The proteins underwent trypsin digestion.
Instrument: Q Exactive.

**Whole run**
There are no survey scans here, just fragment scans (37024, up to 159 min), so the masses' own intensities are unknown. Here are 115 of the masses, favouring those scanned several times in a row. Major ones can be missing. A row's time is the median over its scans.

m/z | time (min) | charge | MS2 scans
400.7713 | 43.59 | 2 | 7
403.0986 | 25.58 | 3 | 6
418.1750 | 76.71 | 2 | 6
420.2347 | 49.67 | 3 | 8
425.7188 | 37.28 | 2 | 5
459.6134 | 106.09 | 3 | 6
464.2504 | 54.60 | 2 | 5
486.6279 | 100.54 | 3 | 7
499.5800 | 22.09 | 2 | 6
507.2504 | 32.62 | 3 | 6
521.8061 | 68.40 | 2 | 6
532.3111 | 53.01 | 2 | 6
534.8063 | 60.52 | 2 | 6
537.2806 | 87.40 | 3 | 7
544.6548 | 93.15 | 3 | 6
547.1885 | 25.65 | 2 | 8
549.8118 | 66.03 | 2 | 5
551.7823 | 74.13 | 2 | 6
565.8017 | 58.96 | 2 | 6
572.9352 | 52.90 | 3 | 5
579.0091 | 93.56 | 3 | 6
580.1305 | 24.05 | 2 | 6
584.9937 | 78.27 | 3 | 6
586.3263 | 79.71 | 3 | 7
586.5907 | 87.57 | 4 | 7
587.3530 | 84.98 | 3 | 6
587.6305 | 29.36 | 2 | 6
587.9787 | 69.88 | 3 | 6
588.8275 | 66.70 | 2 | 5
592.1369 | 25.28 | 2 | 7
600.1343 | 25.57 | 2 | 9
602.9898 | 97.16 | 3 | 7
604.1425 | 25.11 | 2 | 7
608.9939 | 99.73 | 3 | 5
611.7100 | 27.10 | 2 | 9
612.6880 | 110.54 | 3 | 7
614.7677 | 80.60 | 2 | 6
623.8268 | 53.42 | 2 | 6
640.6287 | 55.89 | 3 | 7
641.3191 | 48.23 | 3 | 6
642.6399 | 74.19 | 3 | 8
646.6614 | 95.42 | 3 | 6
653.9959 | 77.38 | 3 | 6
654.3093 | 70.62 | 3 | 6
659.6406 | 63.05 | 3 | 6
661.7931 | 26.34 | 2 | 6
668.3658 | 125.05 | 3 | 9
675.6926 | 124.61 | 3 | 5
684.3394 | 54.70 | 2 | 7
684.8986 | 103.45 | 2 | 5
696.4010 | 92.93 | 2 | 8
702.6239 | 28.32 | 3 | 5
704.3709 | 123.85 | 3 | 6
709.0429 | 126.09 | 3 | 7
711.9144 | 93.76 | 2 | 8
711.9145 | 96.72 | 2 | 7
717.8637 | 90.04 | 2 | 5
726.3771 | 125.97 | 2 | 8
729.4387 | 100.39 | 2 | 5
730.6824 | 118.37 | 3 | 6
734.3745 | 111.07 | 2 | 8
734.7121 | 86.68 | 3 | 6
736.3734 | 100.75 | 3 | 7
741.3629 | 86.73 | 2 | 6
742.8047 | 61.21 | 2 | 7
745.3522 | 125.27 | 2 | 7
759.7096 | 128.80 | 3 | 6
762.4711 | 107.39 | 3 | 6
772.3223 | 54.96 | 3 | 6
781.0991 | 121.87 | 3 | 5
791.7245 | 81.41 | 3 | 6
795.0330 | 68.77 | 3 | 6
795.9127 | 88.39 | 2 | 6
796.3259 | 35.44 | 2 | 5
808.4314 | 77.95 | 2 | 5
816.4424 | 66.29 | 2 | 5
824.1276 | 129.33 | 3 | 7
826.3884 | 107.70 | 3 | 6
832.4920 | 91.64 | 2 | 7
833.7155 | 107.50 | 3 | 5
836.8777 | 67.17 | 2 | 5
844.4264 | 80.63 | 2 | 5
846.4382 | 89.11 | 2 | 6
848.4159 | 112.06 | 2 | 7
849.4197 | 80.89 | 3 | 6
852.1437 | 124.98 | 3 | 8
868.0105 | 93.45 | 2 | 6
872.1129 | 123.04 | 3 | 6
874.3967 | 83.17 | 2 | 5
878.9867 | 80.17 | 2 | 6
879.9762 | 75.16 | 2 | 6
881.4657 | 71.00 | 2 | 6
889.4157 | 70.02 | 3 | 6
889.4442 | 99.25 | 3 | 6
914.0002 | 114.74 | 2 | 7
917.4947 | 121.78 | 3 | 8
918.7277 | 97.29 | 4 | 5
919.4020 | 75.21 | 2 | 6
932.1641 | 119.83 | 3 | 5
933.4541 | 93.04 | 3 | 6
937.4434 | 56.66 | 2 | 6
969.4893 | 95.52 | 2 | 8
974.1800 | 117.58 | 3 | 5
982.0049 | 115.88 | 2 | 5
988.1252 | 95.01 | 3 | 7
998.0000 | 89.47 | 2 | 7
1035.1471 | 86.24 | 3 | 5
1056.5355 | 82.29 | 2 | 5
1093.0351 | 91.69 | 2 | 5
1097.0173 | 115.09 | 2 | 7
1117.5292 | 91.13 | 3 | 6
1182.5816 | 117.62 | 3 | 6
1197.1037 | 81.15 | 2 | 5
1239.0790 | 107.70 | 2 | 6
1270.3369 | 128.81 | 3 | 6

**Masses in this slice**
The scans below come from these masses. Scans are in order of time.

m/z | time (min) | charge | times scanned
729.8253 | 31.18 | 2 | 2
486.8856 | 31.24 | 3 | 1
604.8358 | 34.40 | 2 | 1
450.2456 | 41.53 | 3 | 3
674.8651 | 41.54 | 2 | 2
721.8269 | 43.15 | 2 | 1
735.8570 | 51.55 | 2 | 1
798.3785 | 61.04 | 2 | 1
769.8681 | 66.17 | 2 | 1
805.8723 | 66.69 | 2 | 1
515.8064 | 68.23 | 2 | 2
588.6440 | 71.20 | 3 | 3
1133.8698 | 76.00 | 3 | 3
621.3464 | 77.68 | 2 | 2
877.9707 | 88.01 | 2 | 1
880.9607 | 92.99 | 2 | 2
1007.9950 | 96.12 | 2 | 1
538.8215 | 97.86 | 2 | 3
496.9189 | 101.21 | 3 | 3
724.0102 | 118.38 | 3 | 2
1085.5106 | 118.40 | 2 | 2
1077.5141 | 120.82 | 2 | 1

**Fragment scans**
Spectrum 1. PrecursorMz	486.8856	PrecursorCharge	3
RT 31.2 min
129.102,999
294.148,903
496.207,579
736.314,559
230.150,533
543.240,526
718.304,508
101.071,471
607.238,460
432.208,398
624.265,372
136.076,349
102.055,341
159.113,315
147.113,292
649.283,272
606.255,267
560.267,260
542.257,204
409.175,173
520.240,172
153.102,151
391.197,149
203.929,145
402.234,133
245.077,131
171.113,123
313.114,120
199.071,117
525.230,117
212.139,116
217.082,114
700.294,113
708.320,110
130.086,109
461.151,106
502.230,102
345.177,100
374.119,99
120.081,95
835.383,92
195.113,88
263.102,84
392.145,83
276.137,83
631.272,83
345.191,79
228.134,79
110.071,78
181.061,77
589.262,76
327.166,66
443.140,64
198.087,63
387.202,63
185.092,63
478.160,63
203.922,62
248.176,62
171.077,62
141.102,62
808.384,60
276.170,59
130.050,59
Sequence: KFDEESVQSDM(ox)K [firm]
Peak annotations: 101.07 = imm. Q, 102.06 = imm. E, 120.08 = imm. F, 129.10 = y_1-H2O, 130.09 = y_1-NH3, 147.11 = y_1, 199.07 = internal ES-H2O, 217.08 = internal ES, 228.13 = internal VQ, 230.15 = y_2-CH4SO, 245.08 = internal DE, 248.18 = a_2, 263.10 = internal FD, 276.14 = y_2-H2O, 276.17 = b_2, 294.15 = y_2, 345.18 = y_3-CH4SO, 374.12 = internal DEE, 391.20 = b_3, 392.15 = y_3-NH3, 409.18 = y_3, 432.21 = y_4-CH4SO, 461.15 = internal DEES, 478.16 = internal QSDM(ox), 496.21 = y_4, 502.23 = b_4-H2O, 520.24 = b_4, 560.27 = y_5-CH4SO, 606.26 = y_5-H2O, 607.24 = y_5-NH3, 624.27 = y_5, 631.27 = b_5-H2O, 649.28 = b_5, 708.32 = a_6, 718.30 = b_6-H2O, 736.31 = b_6, 835.38 = b_7

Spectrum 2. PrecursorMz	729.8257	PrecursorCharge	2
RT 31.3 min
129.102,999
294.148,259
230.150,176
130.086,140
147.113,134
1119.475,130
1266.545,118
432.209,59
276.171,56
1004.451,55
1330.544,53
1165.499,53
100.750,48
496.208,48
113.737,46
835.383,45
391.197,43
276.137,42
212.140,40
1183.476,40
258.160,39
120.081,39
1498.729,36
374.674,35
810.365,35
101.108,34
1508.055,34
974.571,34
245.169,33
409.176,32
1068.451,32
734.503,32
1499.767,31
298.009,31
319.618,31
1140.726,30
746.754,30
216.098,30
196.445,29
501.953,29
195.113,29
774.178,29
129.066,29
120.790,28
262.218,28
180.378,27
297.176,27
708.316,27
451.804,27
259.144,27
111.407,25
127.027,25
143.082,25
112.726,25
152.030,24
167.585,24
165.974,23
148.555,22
Same neutral mass as scan 1, in a different charge state and at about the same time. Shared peaks include that scan's b_2, b_3, b_7, y_1, y_2, y_3 and y_4.
Sequence: KFDEESVQSDM(ox)K [firm]
Peak annotations: 101.11 = a_1, 120.08 = imm. F, 129.10 = y_1-H2O, 130.09 = y_1-NH3, 147.11 = y_1, 230.15 = y_2-CH4SO, 258.16 = b_2-H2O, 259.14 = b_2-NH3, 276.14 = y_2-H2O, 276.17 = b_2, 294.15 = y_2, 391.20 = b_3, 409.18 = y_3, 432.21 = y_4-CH4SO, 496.21 = y_4, 810.37 = y_7, 835.38 = b_7, 1004.45 = y_9-CH4SO, 1068.45 = y_9, 1119.48 = y_10-CH4SO, 1165.50 = b_10, 1183.48 = y_10, 1266.55 = y_11-CH4SO, 1330.54 = y_11

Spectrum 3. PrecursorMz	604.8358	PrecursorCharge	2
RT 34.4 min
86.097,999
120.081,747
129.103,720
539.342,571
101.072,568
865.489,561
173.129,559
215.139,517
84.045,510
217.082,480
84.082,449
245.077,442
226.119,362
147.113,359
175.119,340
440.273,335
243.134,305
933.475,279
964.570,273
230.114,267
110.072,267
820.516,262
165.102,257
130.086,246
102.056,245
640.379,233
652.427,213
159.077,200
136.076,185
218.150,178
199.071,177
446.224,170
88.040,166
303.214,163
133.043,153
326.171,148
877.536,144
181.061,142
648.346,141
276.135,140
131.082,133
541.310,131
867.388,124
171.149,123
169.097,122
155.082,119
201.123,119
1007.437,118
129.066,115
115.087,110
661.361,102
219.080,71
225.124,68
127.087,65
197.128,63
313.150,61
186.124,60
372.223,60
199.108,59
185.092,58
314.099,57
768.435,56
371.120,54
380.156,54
Sequence: ELTPQVSHVAK [firm]
Peak annotations: 84.05 = imm. E-H2O, 84.08 = imm. K-NH3, 86.10 = imm. L/I, 101.07 = imm. Q, 102.06 = a_1, 110.07 = imm. H, 129.10 = y_1-H2O, 130.09 = y_1-NH3, 147.11 = y_1, 201.12 = y_2-NH3, 215.14 = a_2, 218.15 = y_2, 225.12 = b_2-H2O, 243.13 = b_2, 326.17 = b_3-H2O, 541.31 = y_5, 640.38 = y_6, 648.35 = internal PQVSHV, 768.44 = y_7, 865.49 = y_8

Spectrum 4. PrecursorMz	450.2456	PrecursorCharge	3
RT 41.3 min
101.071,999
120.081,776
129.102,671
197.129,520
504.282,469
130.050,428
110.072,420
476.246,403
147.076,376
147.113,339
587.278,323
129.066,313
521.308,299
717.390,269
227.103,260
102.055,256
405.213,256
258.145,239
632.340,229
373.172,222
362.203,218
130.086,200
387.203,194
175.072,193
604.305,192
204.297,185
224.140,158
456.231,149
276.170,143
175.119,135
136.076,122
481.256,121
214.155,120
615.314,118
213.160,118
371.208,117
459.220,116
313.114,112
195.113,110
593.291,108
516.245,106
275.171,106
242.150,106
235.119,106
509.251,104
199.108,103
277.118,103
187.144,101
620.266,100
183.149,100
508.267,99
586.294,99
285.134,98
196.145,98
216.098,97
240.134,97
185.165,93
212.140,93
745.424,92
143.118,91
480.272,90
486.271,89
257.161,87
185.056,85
Sequence: KFEVQLQNSQK [firm]
Peak annotations: 101.07 = imm. Q, 102.06 = imm. E, 120.08 = imm. F, 129.10 = y_1-H2O, 130.09 = y_1-NH3, 147.11 = y_1, 257.16 = y_2-H2O, 258.15 = y_2-NH3, 275.17 = y_2, 276.17 = b_2, 362.20 = y_3, 387.20 = b_3-H2O, 405.21 = b_3, 459.22 = y_4-NH3, 476.25 = y_4, 486.27 = b_4-H2O, 504.28 = b_4, 586.29 = y_5-H2O, 587.28 = y_5-NH3, 604.31 = y_5, 615.31 = b_5-NH3, 632.34 = b_5, 717.39 = y_6, 745.42 = b_6

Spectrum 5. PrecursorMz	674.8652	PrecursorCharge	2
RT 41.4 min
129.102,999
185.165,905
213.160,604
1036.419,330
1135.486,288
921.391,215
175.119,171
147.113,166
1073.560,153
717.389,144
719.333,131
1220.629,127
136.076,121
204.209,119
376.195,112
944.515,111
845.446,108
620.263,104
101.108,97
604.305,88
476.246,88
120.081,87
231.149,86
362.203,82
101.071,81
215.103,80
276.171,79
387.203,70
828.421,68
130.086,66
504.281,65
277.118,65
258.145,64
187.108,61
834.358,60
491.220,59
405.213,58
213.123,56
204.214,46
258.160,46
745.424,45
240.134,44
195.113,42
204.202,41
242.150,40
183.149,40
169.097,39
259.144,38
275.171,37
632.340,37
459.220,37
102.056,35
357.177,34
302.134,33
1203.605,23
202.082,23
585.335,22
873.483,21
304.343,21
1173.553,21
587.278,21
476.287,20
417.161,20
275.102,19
The same neutral mass as scan 4, at another charge and at about the same time. The peaks in common include scan 4's b_5, b_6, y_1, y_2, y_3, y_4, y_5 and y_6.
Sequence: KFEVQLQNSQK [firm]
Peak annotations: 101.07 = imm. Q, 101.11 = a_1, 102.06 = imm. E, 120.08 = imm. F, 129.10 = y_1-H2O, 130.09 = y_1-NH3, 147.11 = y_1, 258.15 = y_2-NH3, 258.16 = b_2-H2O, 259.14 = b_2-NH3, 275.17 = y_2, 276.17 = b_2, 357.18 = internal EVQ, 362.20 = y_3, 387.20 = b_3-H2O, 405.21 = b_3, 459.22 = y_4-NH3, 476.25 = y_4, 476.29 = a_4, 504.28 = b_4, 587.28 = y_5-NH3, 604.31 = y_5, 632.34 = b_5, 717.39 = y_6, 745.42 = b_6, 828.42 = y_7-NH3, 845.45 = y_7, 873.48 = b_7, 944.52 = y_8, 1073.56 = y_9, 1203.61 = y_10-NH3, 1220.63 = y_10

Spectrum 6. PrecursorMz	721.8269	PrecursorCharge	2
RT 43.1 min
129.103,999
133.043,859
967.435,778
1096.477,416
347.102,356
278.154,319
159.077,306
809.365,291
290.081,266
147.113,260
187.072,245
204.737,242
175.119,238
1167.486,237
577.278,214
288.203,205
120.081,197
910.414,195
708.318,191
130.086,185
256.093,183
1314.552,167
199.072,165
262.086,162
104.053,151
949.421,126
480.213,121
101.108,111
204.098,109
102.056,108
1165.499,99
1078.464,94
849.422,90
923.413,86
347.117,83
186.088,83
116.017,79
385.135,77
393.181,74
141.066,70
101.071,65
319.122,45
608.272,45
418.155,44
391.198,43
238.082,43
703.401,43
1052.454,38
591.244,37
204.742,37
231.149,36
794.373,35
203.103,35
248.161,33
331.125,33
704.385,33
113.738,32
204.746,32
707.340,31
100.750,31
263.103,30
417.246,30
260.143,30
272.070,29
Against scan 1, the neutral mass is about 16.00 Da lighter. The peaks in common include that scan's b_3 and y_1. Shifted by that mass: scan 1's y_2 to 278.15, y_3 to 393.18, y_4 to 480.21, y_5 to 608.27.
Sequence: KFDEESVQSDMK [firm]
Peak annotations: 101.07 = imm. Q, 101.11 = a_1, 102.06 = imm. E, 104.05 = imm. M, 120.08 = imm. F, 129.10 = y_1-H2O, 130.09 = y_1-NH3, 147.11 = y_1, 260.14 = y_2-H2O, 278.15 = y_2, 331.13 = internal QSD, 391.20 = b_3, 393.18 = y_3, 480.21 = y_4, 591.24 = y_5-NH3, 608.27 = y_5, 707.34 = y_6, 794.37 = y_7, 923.41 = y_8, 1052.45 = y_9, 1165.50 = b_10, 1167.49 = y_10, 1314.55 = y_11
Probably co-isolated: DAC(cam)EGTTMC(cam)EIR (2+), giving 175.12 = y_1, 187.07 = b_2, 288.20 = y_2, 347.10 = b_3, 417.25 = y_3, 577.28 = y_4, 708.32 = y_5, 809.37 = y_6, 910.41 = y_7, 967.44 = y_8, 1096.48 = y_9

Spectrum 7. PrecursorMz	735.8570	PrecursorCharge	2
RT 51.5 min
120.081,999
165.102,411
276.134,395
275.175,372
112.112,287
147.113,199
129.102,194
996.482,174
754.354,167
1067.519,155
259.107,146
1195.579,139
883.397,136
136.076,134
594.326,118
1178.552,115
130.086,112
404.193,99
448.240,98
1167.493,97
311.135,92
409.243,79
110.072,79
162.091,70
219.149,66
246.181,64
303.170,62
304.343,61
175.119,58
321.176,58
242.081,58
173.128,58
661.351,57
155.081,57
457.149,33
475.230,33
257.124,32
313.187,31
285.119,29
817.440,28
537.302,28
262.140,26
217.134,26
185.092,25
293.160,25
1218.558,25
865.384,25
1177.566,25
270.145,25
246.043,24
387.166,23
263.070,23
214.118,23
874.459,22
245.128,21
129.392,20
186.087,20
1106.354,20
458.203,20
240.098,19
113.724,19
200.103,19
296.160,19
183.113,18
Sequence: FQQALEC(cam)GGAYVK [firm]
Peak annotations: 120.08 = imm. F, 129.10 = y_1-H2O, 130.09 = y_1-NH3, 136.08 = imm. Y, 147.11 = y_1, 186.09 = internal GGA, 200.10 = internal QA, 246.18 = y_2, 257.12 = internal QQ, 259.11 = b_2-NH3, 276.13 = b_2, 313.19 = internal QAL, 387.17 = b_3-NH3, 404.19 = b_3, 409.24 = y_3, 458.20 = b_4-NH3, 475.23 = b_4, 537.30 = y_5, 594.33 = y_6, 754.35 = y_7, 865.38 = y_8-H2O, 883.40 = y_8, 996.48 = y_9, 1067.52 = y_10, 1177.57 = y_11-H2O, 1178.55 = y_11-NH3, 1195.58 = y_11

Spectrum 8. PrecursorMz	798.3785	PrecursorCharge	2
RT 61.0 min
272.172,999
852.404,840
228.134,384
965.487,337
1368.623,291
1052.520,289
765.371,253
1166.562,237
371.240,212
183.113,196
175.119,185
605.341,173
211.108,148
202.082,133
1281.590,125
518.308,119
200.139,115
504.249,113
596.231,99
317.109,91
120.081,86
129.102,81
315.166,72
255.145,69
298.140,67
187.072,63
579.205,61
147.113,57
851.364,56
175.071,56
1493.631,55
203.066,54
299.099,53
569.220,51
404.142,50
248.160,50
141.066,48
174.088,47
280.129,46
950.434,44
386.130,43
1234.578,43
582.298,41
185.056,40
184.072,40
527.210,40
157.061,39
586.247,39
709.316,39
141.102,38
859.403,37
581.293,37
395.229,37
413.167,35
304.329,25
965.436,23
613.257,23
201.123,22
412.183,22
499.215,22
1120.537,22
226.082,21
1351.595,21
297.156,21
Sequence: LNSDNSLSC(cam)SFVPR [firm]
Peak annotations: 120.08 = imm. F, 174.09 = internal NS-CO, 175.07 = internal SD-CO, 175.12 = y_1, 183.11 = internal SL-H2O, 184.07 = internal NS-H2O, 185.06 = internal SD-H2O, 200.14 = a_2, 201.12 = internal SL, 202.08 = internal NS, 203.07 = internal SD, 211.11 = b_2-NH3, 228.13 = b_2, 255.15 = y_2-NH3, 272.17 = y_2, 297.16 = b_3-H2O, 298.14 = b_3-NH3, 299.10 = internal NSD-H2O, 315.17 = b_3, 317.11 = internal NSD, 371.24 = y_3, 404.14 = internal SDNS, 412.18 = b_4-H2O, 413.17 = b_4-NH3, 518.31 = y_4, 527.21 = b_5-NH3, 605.34 = y_5, 613.26 = b_6-H2O, 765.37 = y_6, 852.40 = y_7, 965.49 = y_8, 1052.52 = y_9, 1166.56 = y_10, 1281.59 = y_11, 1351.60 = y_12-NH3, 1368.62 = y_12

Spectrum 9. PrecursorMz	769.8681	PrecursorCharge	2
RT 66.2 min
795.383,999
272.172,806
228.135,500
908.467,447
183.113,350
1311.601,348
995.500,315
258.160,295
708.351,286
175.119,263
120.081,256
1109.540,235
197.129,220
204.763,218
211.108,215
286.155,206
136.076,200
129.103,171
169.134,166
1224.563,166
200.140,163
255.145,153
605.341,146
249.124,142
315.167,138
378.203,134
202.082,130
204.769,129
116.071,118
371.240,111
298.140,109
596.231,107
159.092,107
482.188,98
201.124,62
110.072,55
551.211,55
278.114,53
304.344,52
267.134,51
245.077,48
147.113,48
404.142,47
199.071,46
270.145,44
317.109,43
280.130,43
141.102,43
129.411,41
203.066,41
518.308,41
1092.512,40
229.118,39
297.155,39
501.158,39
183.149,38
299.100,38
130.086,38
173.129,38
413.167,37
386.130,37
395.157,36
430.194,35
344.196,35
Against scan 8, the neutral mass is about 57.02 Da lighter. Recurring here: that scan's b_2, b_3, y_1, y_2, y_3, y_4 and y_5. Moved by the same mass: scan 8's y_6 to 708.35, y_7 to 795.38, y_8 to 908.47, y_9 to 995.50, y_10 to 1109.54.
Sequence: LNSDNSLSCSFVPR [firm]
Peak annotations: 120.08 = imm. F, 169.13 = internal VP-CO, 173.13 = internal SL-CO, 175.12 = y_1, 183.11 = internal SL-H2O, 197.13 = internal VP, 200.14 = a_2, 201.12 = internal SL, 202.08 = internal NS, 203.07 = internal SD, 211.11 = b_2-NH3, 228.14 = b_2, 255.15 = y_2-NH3, 272.17 = y_2, 297.16 = b_3-H2O, 298.14 = b_3-NH3, 299.10 = internal NSD-H2O, 315.17 = b_3, 317.11 = internal NSD, 344.20 = internal FVP, 371.24 = y_3, 404.14 = internal SDNS, 413.17 = b_4-NH3, 430.19 = b_4, 518.31 = y_4, 605.34 = y_5, 708.35 = y_6, 795.38 = y_7, 908.47 = y_8, 995.50 = y_9, 1092.51 = y_10-NH3, 1109.54 = y_10, 1224.56 = y_11, 1311.60 = y_12

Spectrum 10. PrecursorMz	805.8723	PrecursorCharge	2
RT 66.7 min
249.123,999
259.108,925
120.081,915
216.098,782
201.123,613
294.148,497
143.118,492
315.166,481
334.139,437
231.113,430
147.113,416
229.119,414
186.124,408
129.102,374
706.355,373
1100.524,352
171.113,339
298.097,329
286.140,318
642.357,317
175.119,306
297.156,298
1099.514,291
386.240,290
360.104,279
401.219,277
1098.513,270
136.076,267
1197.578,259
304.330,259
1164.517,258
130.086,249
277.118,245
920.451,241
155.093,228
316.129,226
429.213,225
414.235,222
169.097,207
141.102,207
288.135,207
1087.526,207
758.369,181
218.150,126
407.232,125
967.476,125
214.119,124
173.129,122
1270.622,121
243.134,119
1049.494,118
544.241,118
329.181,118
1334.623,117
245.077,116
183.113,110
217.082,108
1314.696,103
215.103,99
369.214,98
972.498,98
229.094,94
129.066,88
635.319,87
Sequence: EFGLDEN(deam)VANNIM(ox)K [good]
Peak annotations: 120.08 = imm. F, 129.10 = y_1-H2O, 130.09 = y_1-NH3, 147.11 = y_1, 249.12 = a_2, 259.11 = b_2-H2O, 277.12 = b_2, 286.14 = internal GLD, 294.15 = y_2, 316.13 = b_3-H2O, 334.14 = b_3, 360.10 = internal DEN(deam), 407.23 = y_3, 429.21 = b_4-H2O, 544.24 = b_5-H2O, 635.32 = y_5, 642.36 = y_6-CH4SO, 706.36 = y_6, 920.45 = y_8, 1049.49 = y_9, 1100.52 = y_10-CH4SO, 1164.52 = y_10, 1270.62 = y_12-CH4SO, 1334.62 = y_12

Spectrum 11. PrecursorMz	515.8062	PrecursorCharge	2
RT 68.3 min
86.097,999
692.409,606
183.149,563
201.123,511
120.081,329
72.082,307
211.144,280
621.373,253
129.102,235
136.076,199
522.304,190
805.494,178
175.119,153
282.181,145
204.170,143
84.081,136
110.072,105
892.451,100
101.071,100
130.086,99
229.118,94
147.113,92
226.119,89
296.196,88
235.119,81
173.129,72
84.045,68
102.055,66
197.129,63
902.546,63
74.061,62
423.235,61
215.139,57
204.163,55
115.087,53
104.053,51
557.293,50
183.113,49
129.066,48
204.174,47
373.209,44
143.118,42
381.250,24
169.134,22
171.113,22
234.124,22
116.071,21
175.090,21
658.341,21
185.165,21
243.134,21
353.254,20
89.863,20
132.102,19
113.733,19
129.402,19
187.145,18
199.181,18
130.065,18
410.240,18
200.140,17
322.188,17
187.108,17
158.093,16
Sequence: GAPLAVVTFR [firm]
Peak annotations: 72.08 = imm. V, 74.06 = imm. T, 86.10 = imm. L/I, 101.07 = a_2, 120.08 = imm. F, 129.07 = b_2, 143.12 = internal AV-CO, 158.09 = y_1-NH3, 171.11 = internal AV, 173.13 = internal VT-CO, 175.12 = y_1, 183.11 = internal VT-H2O, 183.15 = internal PL-CO, 201.12 = internal VT, 211.14 = internal PL, 226.12 = b_3, 282.18 = internal APL, 322.19 = y_2, 381.25 = internal PLAV, 410.24 = b_5, 423.24 = y_3, 522.30 = y_4, 621.37 = y_5, 692.41 = y_6, 805.49 = y_7, 902.55 = y_8

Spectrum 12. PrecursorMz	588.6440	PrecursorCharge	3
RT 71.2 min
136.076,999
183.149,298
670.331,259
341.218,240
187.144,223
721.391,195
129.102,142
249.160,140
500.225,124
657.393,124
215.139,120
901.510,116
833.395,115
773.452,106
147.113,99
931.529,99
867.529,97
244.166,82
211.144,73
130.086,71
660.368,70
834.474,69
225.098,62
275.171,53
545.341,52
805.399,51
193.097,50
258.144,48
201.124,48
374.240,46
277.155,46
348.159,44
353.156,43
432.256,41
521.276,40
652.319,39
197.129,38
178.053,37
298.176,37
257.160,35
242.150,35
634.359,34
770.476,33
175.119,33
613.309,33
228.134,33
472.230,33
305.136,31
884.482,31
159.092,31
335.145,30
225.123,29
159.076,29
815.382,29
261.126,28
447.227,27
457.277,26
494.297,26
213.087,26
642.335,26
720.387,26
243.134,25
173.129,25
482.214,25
Sequence: HSQFIGYPISLM(ox)VQK [firm]
Peak annotations: 129.10 = y_1-H2O, 130.09 = y_1-NH3, 136.08 = imm. Y, 147.11 = y_1, 173.13 = internal IS-CO, 183.15 = internal PI-CO, 201.12 = internal IS, 211.14 = internal PI, 225.10 = b_2, 228.13 = internal VQ, 257.16 = y_2-H2O, 258.14 = y_2-NH3, 261.13 = internal LM(ox), 275.17 = y_2, 298.18 = internal PIS, 335.15 = b_3-H2O, 348.16 = internal SLM(ox), 353.16 = b_3, 374.24 = y_3, 447.23 = internal SLM(ox)V, 457.28 = y_4-CH4SO, 472.23 = a_4, 482.21 = b_4-H2O, 500.23 = b_4, 521.28 = y_4, 613.31 = b_5, 634.36 = y_5, 642.34 = a_6, 652.32 = b_6-H2O, 657.39 = y_6-CH4SO, 670.33 = b_6, 721.39 = y_6, 770.48 = y_7-CH4SO, 805.40 = a_7, 815.38 = b_7-H2O, 833.40 = b_7, 834.47 = y_7, 867.53 = y_8-CH4SO, 931.53 = y_8

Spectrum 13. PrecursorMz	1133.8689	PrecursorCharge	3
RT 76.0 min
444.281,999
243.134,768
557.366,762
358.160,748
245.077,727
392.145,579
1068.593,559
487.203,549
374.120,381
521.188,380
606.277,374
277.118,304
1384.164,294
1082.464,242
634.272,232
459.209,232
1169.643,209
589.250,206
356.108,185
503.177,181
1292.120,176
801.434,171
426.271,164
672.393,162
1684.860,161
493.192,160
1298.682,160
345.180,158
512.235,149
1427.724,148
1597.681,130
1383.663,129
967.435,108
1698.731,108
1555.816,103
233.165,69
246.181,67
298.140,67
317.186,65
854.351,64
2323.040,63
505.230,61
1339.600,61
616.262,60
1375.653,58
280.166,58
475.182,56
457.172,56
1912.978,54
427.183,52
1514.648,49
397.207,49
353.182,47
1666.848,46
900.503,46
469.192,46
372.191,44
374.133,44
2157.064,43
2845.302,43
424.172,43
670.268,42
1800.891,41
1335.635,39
Sequence: IEDEFPSPAEENELDEKEETPAVEDLPTVK [firm]
Peak annotations: 243.13 = b_2, 245.08 = internal ED, 246.18 = y_2, 277.12 = internal EF, 298.14 = internal PAE, 353.18 = internal PSPA, 356.11 = internal EDE-H2O, 358.16 = b_3, 374.12 = internal EDE, 374.13 = internal DEF-H2O, 392.15 = internal DEF, 397.21 = internal PAVE, 426.27 = y_4-H2O, 427.18 = internal PAEE, 444.28 = y_4, 459.21 = a_4, 469.19 = b_4-H2O, 487.20 = b_4, 512.24 = internal PAVED, 521.19 = internal EDEF, 557.37 = y_5, 606.28 = a_5, 616.26 = b_5-H2O, 634.27 = b_5, 670.27 = internal PAEENE, 672.39 = y_6, 801.43 = y_7, 900.50 = y_8, 1068.59 = y_10, 1169.64 = y_11, 1298.68 = y_12, 1383.66 = y_25²⁺, 1384.16 = y_25²⁺ 13C, 1427.72 = y_13, 1555.82 = y_14, 1666.85 = y_15-H2O, 1684.86 = y_15, 1912.98 = y_17

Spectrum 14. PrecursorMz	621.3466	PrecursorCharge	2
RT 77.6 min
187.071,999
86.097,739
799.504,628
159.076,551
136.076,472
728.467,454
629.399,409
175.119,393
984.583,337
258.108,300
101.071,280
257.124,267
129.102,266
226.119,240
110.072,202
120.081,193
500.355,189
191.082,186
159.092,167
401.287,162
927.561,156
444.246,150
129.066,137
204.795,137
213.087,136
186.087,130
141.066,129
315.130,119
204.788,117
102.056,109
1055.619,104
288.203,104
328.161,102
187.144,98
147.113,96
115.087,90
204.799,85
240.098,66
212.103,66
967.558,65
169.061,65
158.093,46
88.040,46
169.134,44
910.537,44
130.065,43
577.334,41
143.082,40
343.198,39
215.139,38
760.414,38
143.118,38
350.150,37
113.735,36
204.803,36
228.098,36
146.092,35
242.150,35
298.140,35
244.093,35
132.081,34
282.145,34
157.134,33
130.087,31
Sequence: DAAGQAVEVLLR [firm]
Peak annotations: 86.10 = imm. L/I, 88.04 = a_1, 101.07 = imm. Q, 102.06 = imm. E, 115.09 = internal AA-CO, 129.07 = internal AG, 143.08 = internal AA, 158.09 = y_1-NH3, 159.08 = a_2, 169.06 = b_2-H2O, 175.12 = y_1, 186.09 = internal GQ, 187.07 = b_2, 240.10 = b_3-H2O, 257.12 = internal AGQ, 258.11 = b_3, 288.20 = y_2, 315.13 = b_4, 328.16 = internal AAGQ, 401.29 = y_3, 500.36 = y_4, 629.40 = y_5, 728.47 = y_6, 799.50 = y_7, 910.54 = y_8-NH3, 927.56 = y_8, 967.56 = y_9-NH3, 984.58 = y_9, 1055.62 = y_10

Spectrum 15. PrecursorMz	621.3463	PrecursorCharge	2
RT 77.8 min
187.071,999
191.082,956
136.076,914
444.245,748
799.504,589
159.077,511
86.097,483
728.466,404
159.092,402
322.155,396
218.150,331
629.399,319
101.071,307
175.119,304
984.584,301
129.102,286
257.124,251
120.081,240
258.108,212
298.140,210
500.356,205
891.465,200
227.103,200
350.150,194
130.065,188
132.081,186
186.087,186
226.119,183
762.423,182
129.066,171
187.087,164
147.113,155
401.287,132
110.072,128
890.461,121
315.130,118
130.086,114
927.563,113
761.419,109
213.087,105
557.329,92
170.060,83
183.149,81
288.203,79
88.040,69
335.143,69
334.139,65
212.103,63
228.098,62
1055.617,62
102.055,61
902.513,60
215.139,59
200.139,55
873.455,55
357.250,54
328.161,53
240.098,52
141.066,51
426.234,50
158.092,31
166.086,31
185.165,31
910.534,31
The same precursor as scan 14 and at about the same time. The peaks in common include scan 14's y_3, y_4, y_5, y_6, y_7, y_8, y_9 and y_10.
Sequence: DAAGQAVEVLLR [firm]
Peak annotations: 86.10 = imm. L/I, 88.04 = a_1, 101.07 = imm. Q, 102.06 = imm. E, 158.09 = y_1-NH3, 159.08 = a_2, 175.12 = y_1, 187.07 = b_2, 240.10 = b_3-H2O, 257.12 = internal AGQ, 258.11 = b_3, 288.20 = y_2, 315.13 = b_4, 328.16 = internal AAGQ, 401.29 = y_3, 500.36 = y_4, 629.40 = y_5, 728.47 = y_6, 799.50 = y_7, 910.53 = y_8-NH3, 927.56 = y_8, 984.58 = y_9, 1055.62 = y_10

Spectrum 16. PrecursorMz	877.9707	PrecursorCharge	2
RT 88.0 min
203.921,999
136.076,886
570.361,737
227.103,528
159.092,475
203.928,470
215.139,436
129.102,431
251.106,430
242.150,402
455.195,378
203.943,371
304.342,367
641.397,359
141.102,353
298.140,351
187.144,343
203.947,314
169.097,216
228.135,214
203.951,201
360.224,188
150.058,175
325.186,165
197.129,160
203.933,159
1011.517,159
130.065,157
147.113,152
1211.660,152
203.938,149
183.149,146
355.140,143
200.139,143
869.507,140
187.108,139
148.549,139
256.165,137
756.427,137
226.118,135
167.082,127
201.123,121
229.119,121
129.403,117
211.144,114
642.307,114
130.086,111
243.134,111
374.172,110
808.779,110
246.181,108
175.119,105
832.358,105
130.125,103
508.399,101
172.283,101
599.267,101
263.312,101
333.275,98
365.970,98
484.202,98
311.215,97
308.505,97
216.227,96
Sequence: APEFVDNLIDAPINVK [firm]
Peak annotations: 129.10 = y_1-H2O, 130.09 = y_1-NH3, 141.10 = a_2, 147.11 = y_1, 169.10 = b_2, 246.18 = y_2, 298.14 = b_3, 325.19 = internal PIN, 360.22 = y_3, 374.17 = internal PEF, 570.36 = y_5, 641.40 = y_6, 756.43 = y_7, 869.51 = y_8, 1211.66 = y_11

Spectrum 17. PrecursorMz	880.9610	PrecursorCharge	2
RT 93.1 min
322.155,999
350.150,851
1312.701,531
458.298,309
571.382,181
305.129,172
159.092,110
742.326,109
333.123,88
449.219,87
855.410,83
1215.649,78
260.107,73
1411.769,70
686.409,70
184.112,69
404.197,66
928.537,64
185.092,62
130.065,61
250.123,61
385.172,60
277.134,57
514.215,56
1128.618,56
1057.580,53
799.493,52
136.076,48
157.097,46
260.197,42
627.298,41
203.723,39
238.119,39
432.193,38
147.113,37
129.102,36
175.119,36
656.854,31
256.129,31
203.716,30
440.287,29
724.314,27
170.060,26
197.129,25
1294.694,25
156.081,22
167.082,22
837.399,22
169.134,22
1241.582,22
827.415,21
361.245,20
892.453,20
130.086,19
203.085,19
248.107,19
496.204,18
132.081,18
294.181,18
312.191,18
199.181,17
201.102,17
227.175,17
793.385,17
Sequence: WYVPSAEELDLPTLK [firm]
Peak annotations: 129.10 = y_1-H2O, 130.09 = y_1-NH3, 136.08 = imm. Y, 147.11 = y_1, 157.10 = internal PS-CO, 159.09 = imm. W, 167.08 = internal PS-H2O, 169.13 = internal VP-CO, 185.09 = internal PS, 197.13 = internal VP, 238.12 = internal PSA-H2O, 256.13 = internal PSA, 260.20 = y_2, 294.18 = internal LPT-H2O, 312.19 = internal LPT, 322.16 = a_2, 350.15 = b_2, 361.25 = y_3, 385.17 = internal PSAE, 440.29 = y_4-H2O, 449.22 = b_3, 458.30 = y_4, 514.22 = internal PSAEE, 571.38 = y_5, 627.30 = internal PSAEEL, 656.85 = y_12²⁺, 686.41 = y_6, 799.49 = y_7, 928.54 = y_8, 1057.58 = y_9, 1128.62 = y_10, 1215.65 = y_11, 1294.69 = y_12-H2O, 1312.70 = y_12, 1411.77 = y_13

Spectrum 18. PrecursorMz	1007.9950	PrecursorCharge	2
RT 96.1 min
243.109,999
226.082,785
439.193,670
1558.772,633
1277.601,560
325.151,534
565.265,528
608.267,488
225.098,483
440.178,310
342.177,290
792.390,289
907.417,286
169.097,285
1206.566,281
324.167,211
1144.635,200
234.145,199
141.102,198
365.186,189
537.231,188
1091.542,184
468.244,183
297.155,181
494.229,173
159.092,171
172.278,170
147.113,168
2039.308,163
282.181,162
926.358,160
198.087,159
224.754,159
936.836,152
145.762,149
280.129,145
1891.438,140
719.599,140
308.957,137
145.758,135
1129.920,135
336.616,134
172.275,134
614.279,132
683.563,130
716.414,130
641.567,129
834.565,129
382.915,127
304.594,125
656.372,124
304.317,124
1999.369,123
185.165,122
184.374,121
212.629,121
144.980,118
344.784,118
Sequence: QNVDPALADALDGAVAEMSK [firm]
Peak annotations: 141.10 = internal PA-CO, 147.11 = y_1, 169.10 = internal PA, 225.10 = b_2-H2O, 226.08 = b_2-NH3, 234.15 = y_2, 243.11 = b_2, 282.18 = internal PAL, 324.17 = b_3-H2O, 325.15 = b_3-NH3, 342.18 = b_3, 365.19 = y_3, 439.19 = b_4-H2O, 440.18 = b_4-NH3, 468.24 = internal PALAD, 494.23 = y_4, 537.23 = b_5-NH3, 565.27 = y_5, 608.27 = b_6-NH3, 792.39 = y_8, 907.42 = y_9, 1091.54 = y_11, 1206.57 = y_12, 1277.60 = y_13, 1558.77 = y_16

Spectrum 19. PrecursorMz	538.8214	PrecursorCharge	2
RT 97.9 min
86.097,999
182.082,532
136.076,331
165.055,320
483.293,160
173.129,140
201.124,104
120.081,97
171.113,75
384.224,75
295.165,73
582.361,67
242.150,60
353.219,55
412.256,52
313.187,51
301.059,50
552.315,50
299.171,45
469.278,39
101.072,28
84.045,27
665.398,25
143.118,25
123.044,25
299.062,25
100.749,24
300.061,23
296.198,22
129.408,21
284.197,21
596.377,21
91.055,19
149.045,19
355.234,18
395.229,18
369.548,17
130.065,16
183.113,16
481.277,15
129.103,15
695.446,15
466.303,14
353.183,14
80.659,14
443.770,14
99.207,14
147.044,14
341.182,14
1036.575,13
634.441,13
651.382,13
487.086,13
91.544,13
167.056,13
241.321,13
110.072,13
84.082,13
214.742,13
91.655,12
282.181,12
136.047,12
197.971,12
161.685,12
Sequence: no confident match

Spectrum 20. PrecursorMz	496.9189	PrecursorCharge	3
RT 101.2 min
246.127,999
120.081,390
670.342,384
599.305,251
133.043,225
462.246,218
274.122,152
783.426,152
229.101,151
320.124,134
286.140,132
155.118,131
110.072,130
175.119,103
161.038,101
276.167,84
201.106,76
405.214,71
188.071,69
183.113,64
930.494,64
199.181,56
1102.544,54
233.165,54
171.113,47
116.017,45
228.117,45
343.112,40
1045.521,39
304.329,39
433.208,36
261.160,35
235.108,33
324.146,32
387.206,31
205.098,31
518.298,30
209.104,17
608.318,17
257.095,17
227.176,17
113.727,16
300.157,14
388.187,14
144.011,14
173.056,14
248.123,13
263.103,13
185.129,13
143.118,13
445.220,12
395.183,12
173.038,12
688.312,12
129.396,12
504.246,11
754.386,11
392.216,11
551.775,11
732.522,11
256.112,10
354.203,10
Sequence: C(cam)LLGDFLAHWTR [firm]
Peak annotations: 110.07 = imm. H, 120.08 = imm. F, 133.04 = a_1, 143.12 = internal LG-CO, 171.11 = internal LG, 173.06 = internal GD, 175.12 = y_1, 185.13 = internal LA, 199.18 = internal LL-CO, 209.10 = internal AH, 227.18 = internal LL, 233.17 = internal FL-CO, 235.11 = internal DF-CO, 246.13 = a_2, 256.11 = b_2-H2O, 261.16 = internal FL, 263.10 = internal DF, 274.12 = b_2, 276.17 = y_2, 286.14 = internal LGD, 300.16 = y_4²⁺, 320.12 = internal GDF, 324.15 = internal HW, 387.21 = b_3, 392.22 = y_6²⁺, 395.18 = internal AHW, 433.21 = internal LGDF, 445.22 = y_3-NH3, 462.25 = y_3, 551.78 = y_9²⁺, 599.31 = y_4, 608.32 = y_10²⁺, 670.34 = y_5, 688.31 = b_6-H2O, 783.43 = y_6, 930.49 = y_7, 1045.52 = y_8, 1102.54 = y_9

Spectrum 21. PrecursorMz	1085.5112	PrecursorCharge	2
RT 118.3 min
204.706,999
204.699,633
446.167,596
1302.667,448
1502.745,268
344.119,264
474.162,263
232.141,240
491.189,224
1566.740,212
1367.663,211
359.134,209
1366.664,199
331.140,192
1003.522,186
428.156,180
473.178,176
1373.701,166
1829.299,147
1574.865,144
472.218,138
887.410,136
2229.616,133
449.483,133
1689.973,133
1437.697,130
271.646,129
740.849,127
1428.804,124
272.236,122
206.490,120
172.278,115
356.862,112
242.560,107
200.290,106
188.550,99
Sequence: DGNGFIEAGELDEFLM(ox)ALGR [good]
Peak annotations: 232.14 = y_2, 344.12 = b_4, 473.18 = b_5-H2O, 474.16 = b_5-NH3, 491.19 = b_5, 1003.52 = y_9-CH4SO, 1302.67 = y_12-CH4SO, 1366.66 = y_12, 1367.66 = y_12 13C, 1373.70 = y_13-CH4SO, 1437.70 = y_13, 1502.75 = y_14-CH4SO, 1566.74 = y_14

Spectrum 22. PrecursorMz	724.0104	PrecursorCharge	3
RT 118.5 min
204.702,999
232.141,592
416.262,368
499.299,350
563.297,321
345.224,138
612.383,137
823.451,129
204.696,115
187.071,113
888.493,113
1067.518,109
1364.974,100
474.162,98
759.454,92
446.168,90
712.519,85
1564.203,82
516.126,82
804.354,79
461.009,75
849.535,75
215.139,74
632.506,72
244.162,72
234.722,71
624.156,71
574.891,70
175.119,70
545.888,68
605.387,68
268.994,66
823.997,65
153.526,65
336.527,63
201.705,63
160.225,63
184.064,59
Sequence: DGNGFIEAGELDEFLM(ox)ALGR [good]
Peak annotations: 175.12 = y_1, 232.14 = y_2, 345.22 = y_3, 416.26 = y_4, 474.16 = b_5-NH3, 499.30 = y_5-CH4SO, 563.30 = y_5, 612.38 = y_6-CH4SO, 759.45 = y_7-CH4SO, 804.35 = b_8, 823.45 = y_7, 888.49 = y_8-CH4SO, 1067.52 = y_9

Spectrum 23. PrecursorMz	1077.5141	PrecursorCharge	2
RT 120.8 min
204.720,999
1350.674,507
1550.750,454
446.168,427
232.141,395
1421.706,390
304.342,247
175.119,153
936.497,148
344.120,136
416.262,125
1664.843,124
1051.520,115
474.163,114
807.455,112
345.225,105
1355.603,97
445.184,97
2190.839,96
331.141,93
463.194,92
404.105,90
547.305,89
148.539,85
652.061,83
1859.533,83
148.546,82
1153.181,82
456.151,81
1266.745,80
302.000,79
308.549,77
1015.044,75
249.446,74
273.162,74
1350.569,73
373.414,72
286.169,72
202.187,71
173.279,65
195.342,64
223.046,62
Relative to scan 21, the neutral mass is about 15.99 Da lighter. Shared peaks include that scan's b_4 and y_2. Shifted by that mass: that scan's y_12 to 1350.67, y_13 to 1421.71, y_14 to 1550.75.
Sequence: DGNGFIEAGELDEFLMALGR [firm]
Peak annotations: 175.12 = y_1, 232.14 = y_2, 344.12 = b_4, 345.23 = y_3, 416.26 = y_4, 474.16 = b_5-NH3, 547.31 = y_5, 807.46 = y_7, 936.50 = y_8, 1051.52 = y_9, 1350.67 = y_12, 1421.71 = y_13, 1550.75 = y_14

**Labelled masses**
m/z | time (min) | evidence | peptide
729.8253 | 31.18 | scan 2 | KFDEESVQSDM(ox)K
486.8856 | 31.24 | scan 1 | KFDEESVQSDM(ox)K
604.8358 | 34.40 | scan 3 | ELTPQVSHVAK
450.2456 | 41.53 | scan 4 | KFEVQLQNSQK
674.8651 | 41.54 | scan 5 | KFEVQLQNSQK
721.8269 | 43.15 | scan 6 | KFDEESVQSDMK
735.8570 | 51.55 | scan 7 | FQQALEC(cam)GGAYVK
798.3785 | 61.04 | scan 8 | LNSDNSLSC(cam)SFVPR
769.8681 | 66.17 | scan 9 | LNSDNSLSCSFVPR
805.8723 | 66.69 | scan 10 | EFGLDEN(deam)VANNIM(ox)K
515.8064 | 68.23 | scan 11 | GAPLAVVTFR
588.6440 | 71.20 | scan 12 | HSQFIGYPISLM(ox)VQK
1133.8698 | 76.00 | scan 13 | IEDEFPSPAEENELDEKEETPAVEDLPTVK
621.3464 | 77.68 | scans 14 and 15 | DAAGQAVEVLLR
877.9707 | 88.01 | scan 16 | APEFVDNLIDAPINVK
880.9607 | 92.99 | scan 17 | WYVPSAEELDLPTLK
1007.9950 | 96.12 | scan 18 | QNVDPALADALDGAVAEMSK
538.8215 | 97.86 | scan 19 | unlabelled
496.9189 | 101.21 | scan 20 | C(cam)LLGDFLAHWTR
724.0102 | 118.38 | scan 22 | DGNGFIEAGELDEFLM(ox)ALGR
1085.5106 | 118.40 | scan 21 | DGNGFIEAGELDEFLM(ox)ALGR
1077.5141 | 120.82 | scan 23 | DGNGFIEAGELDEFLMALGR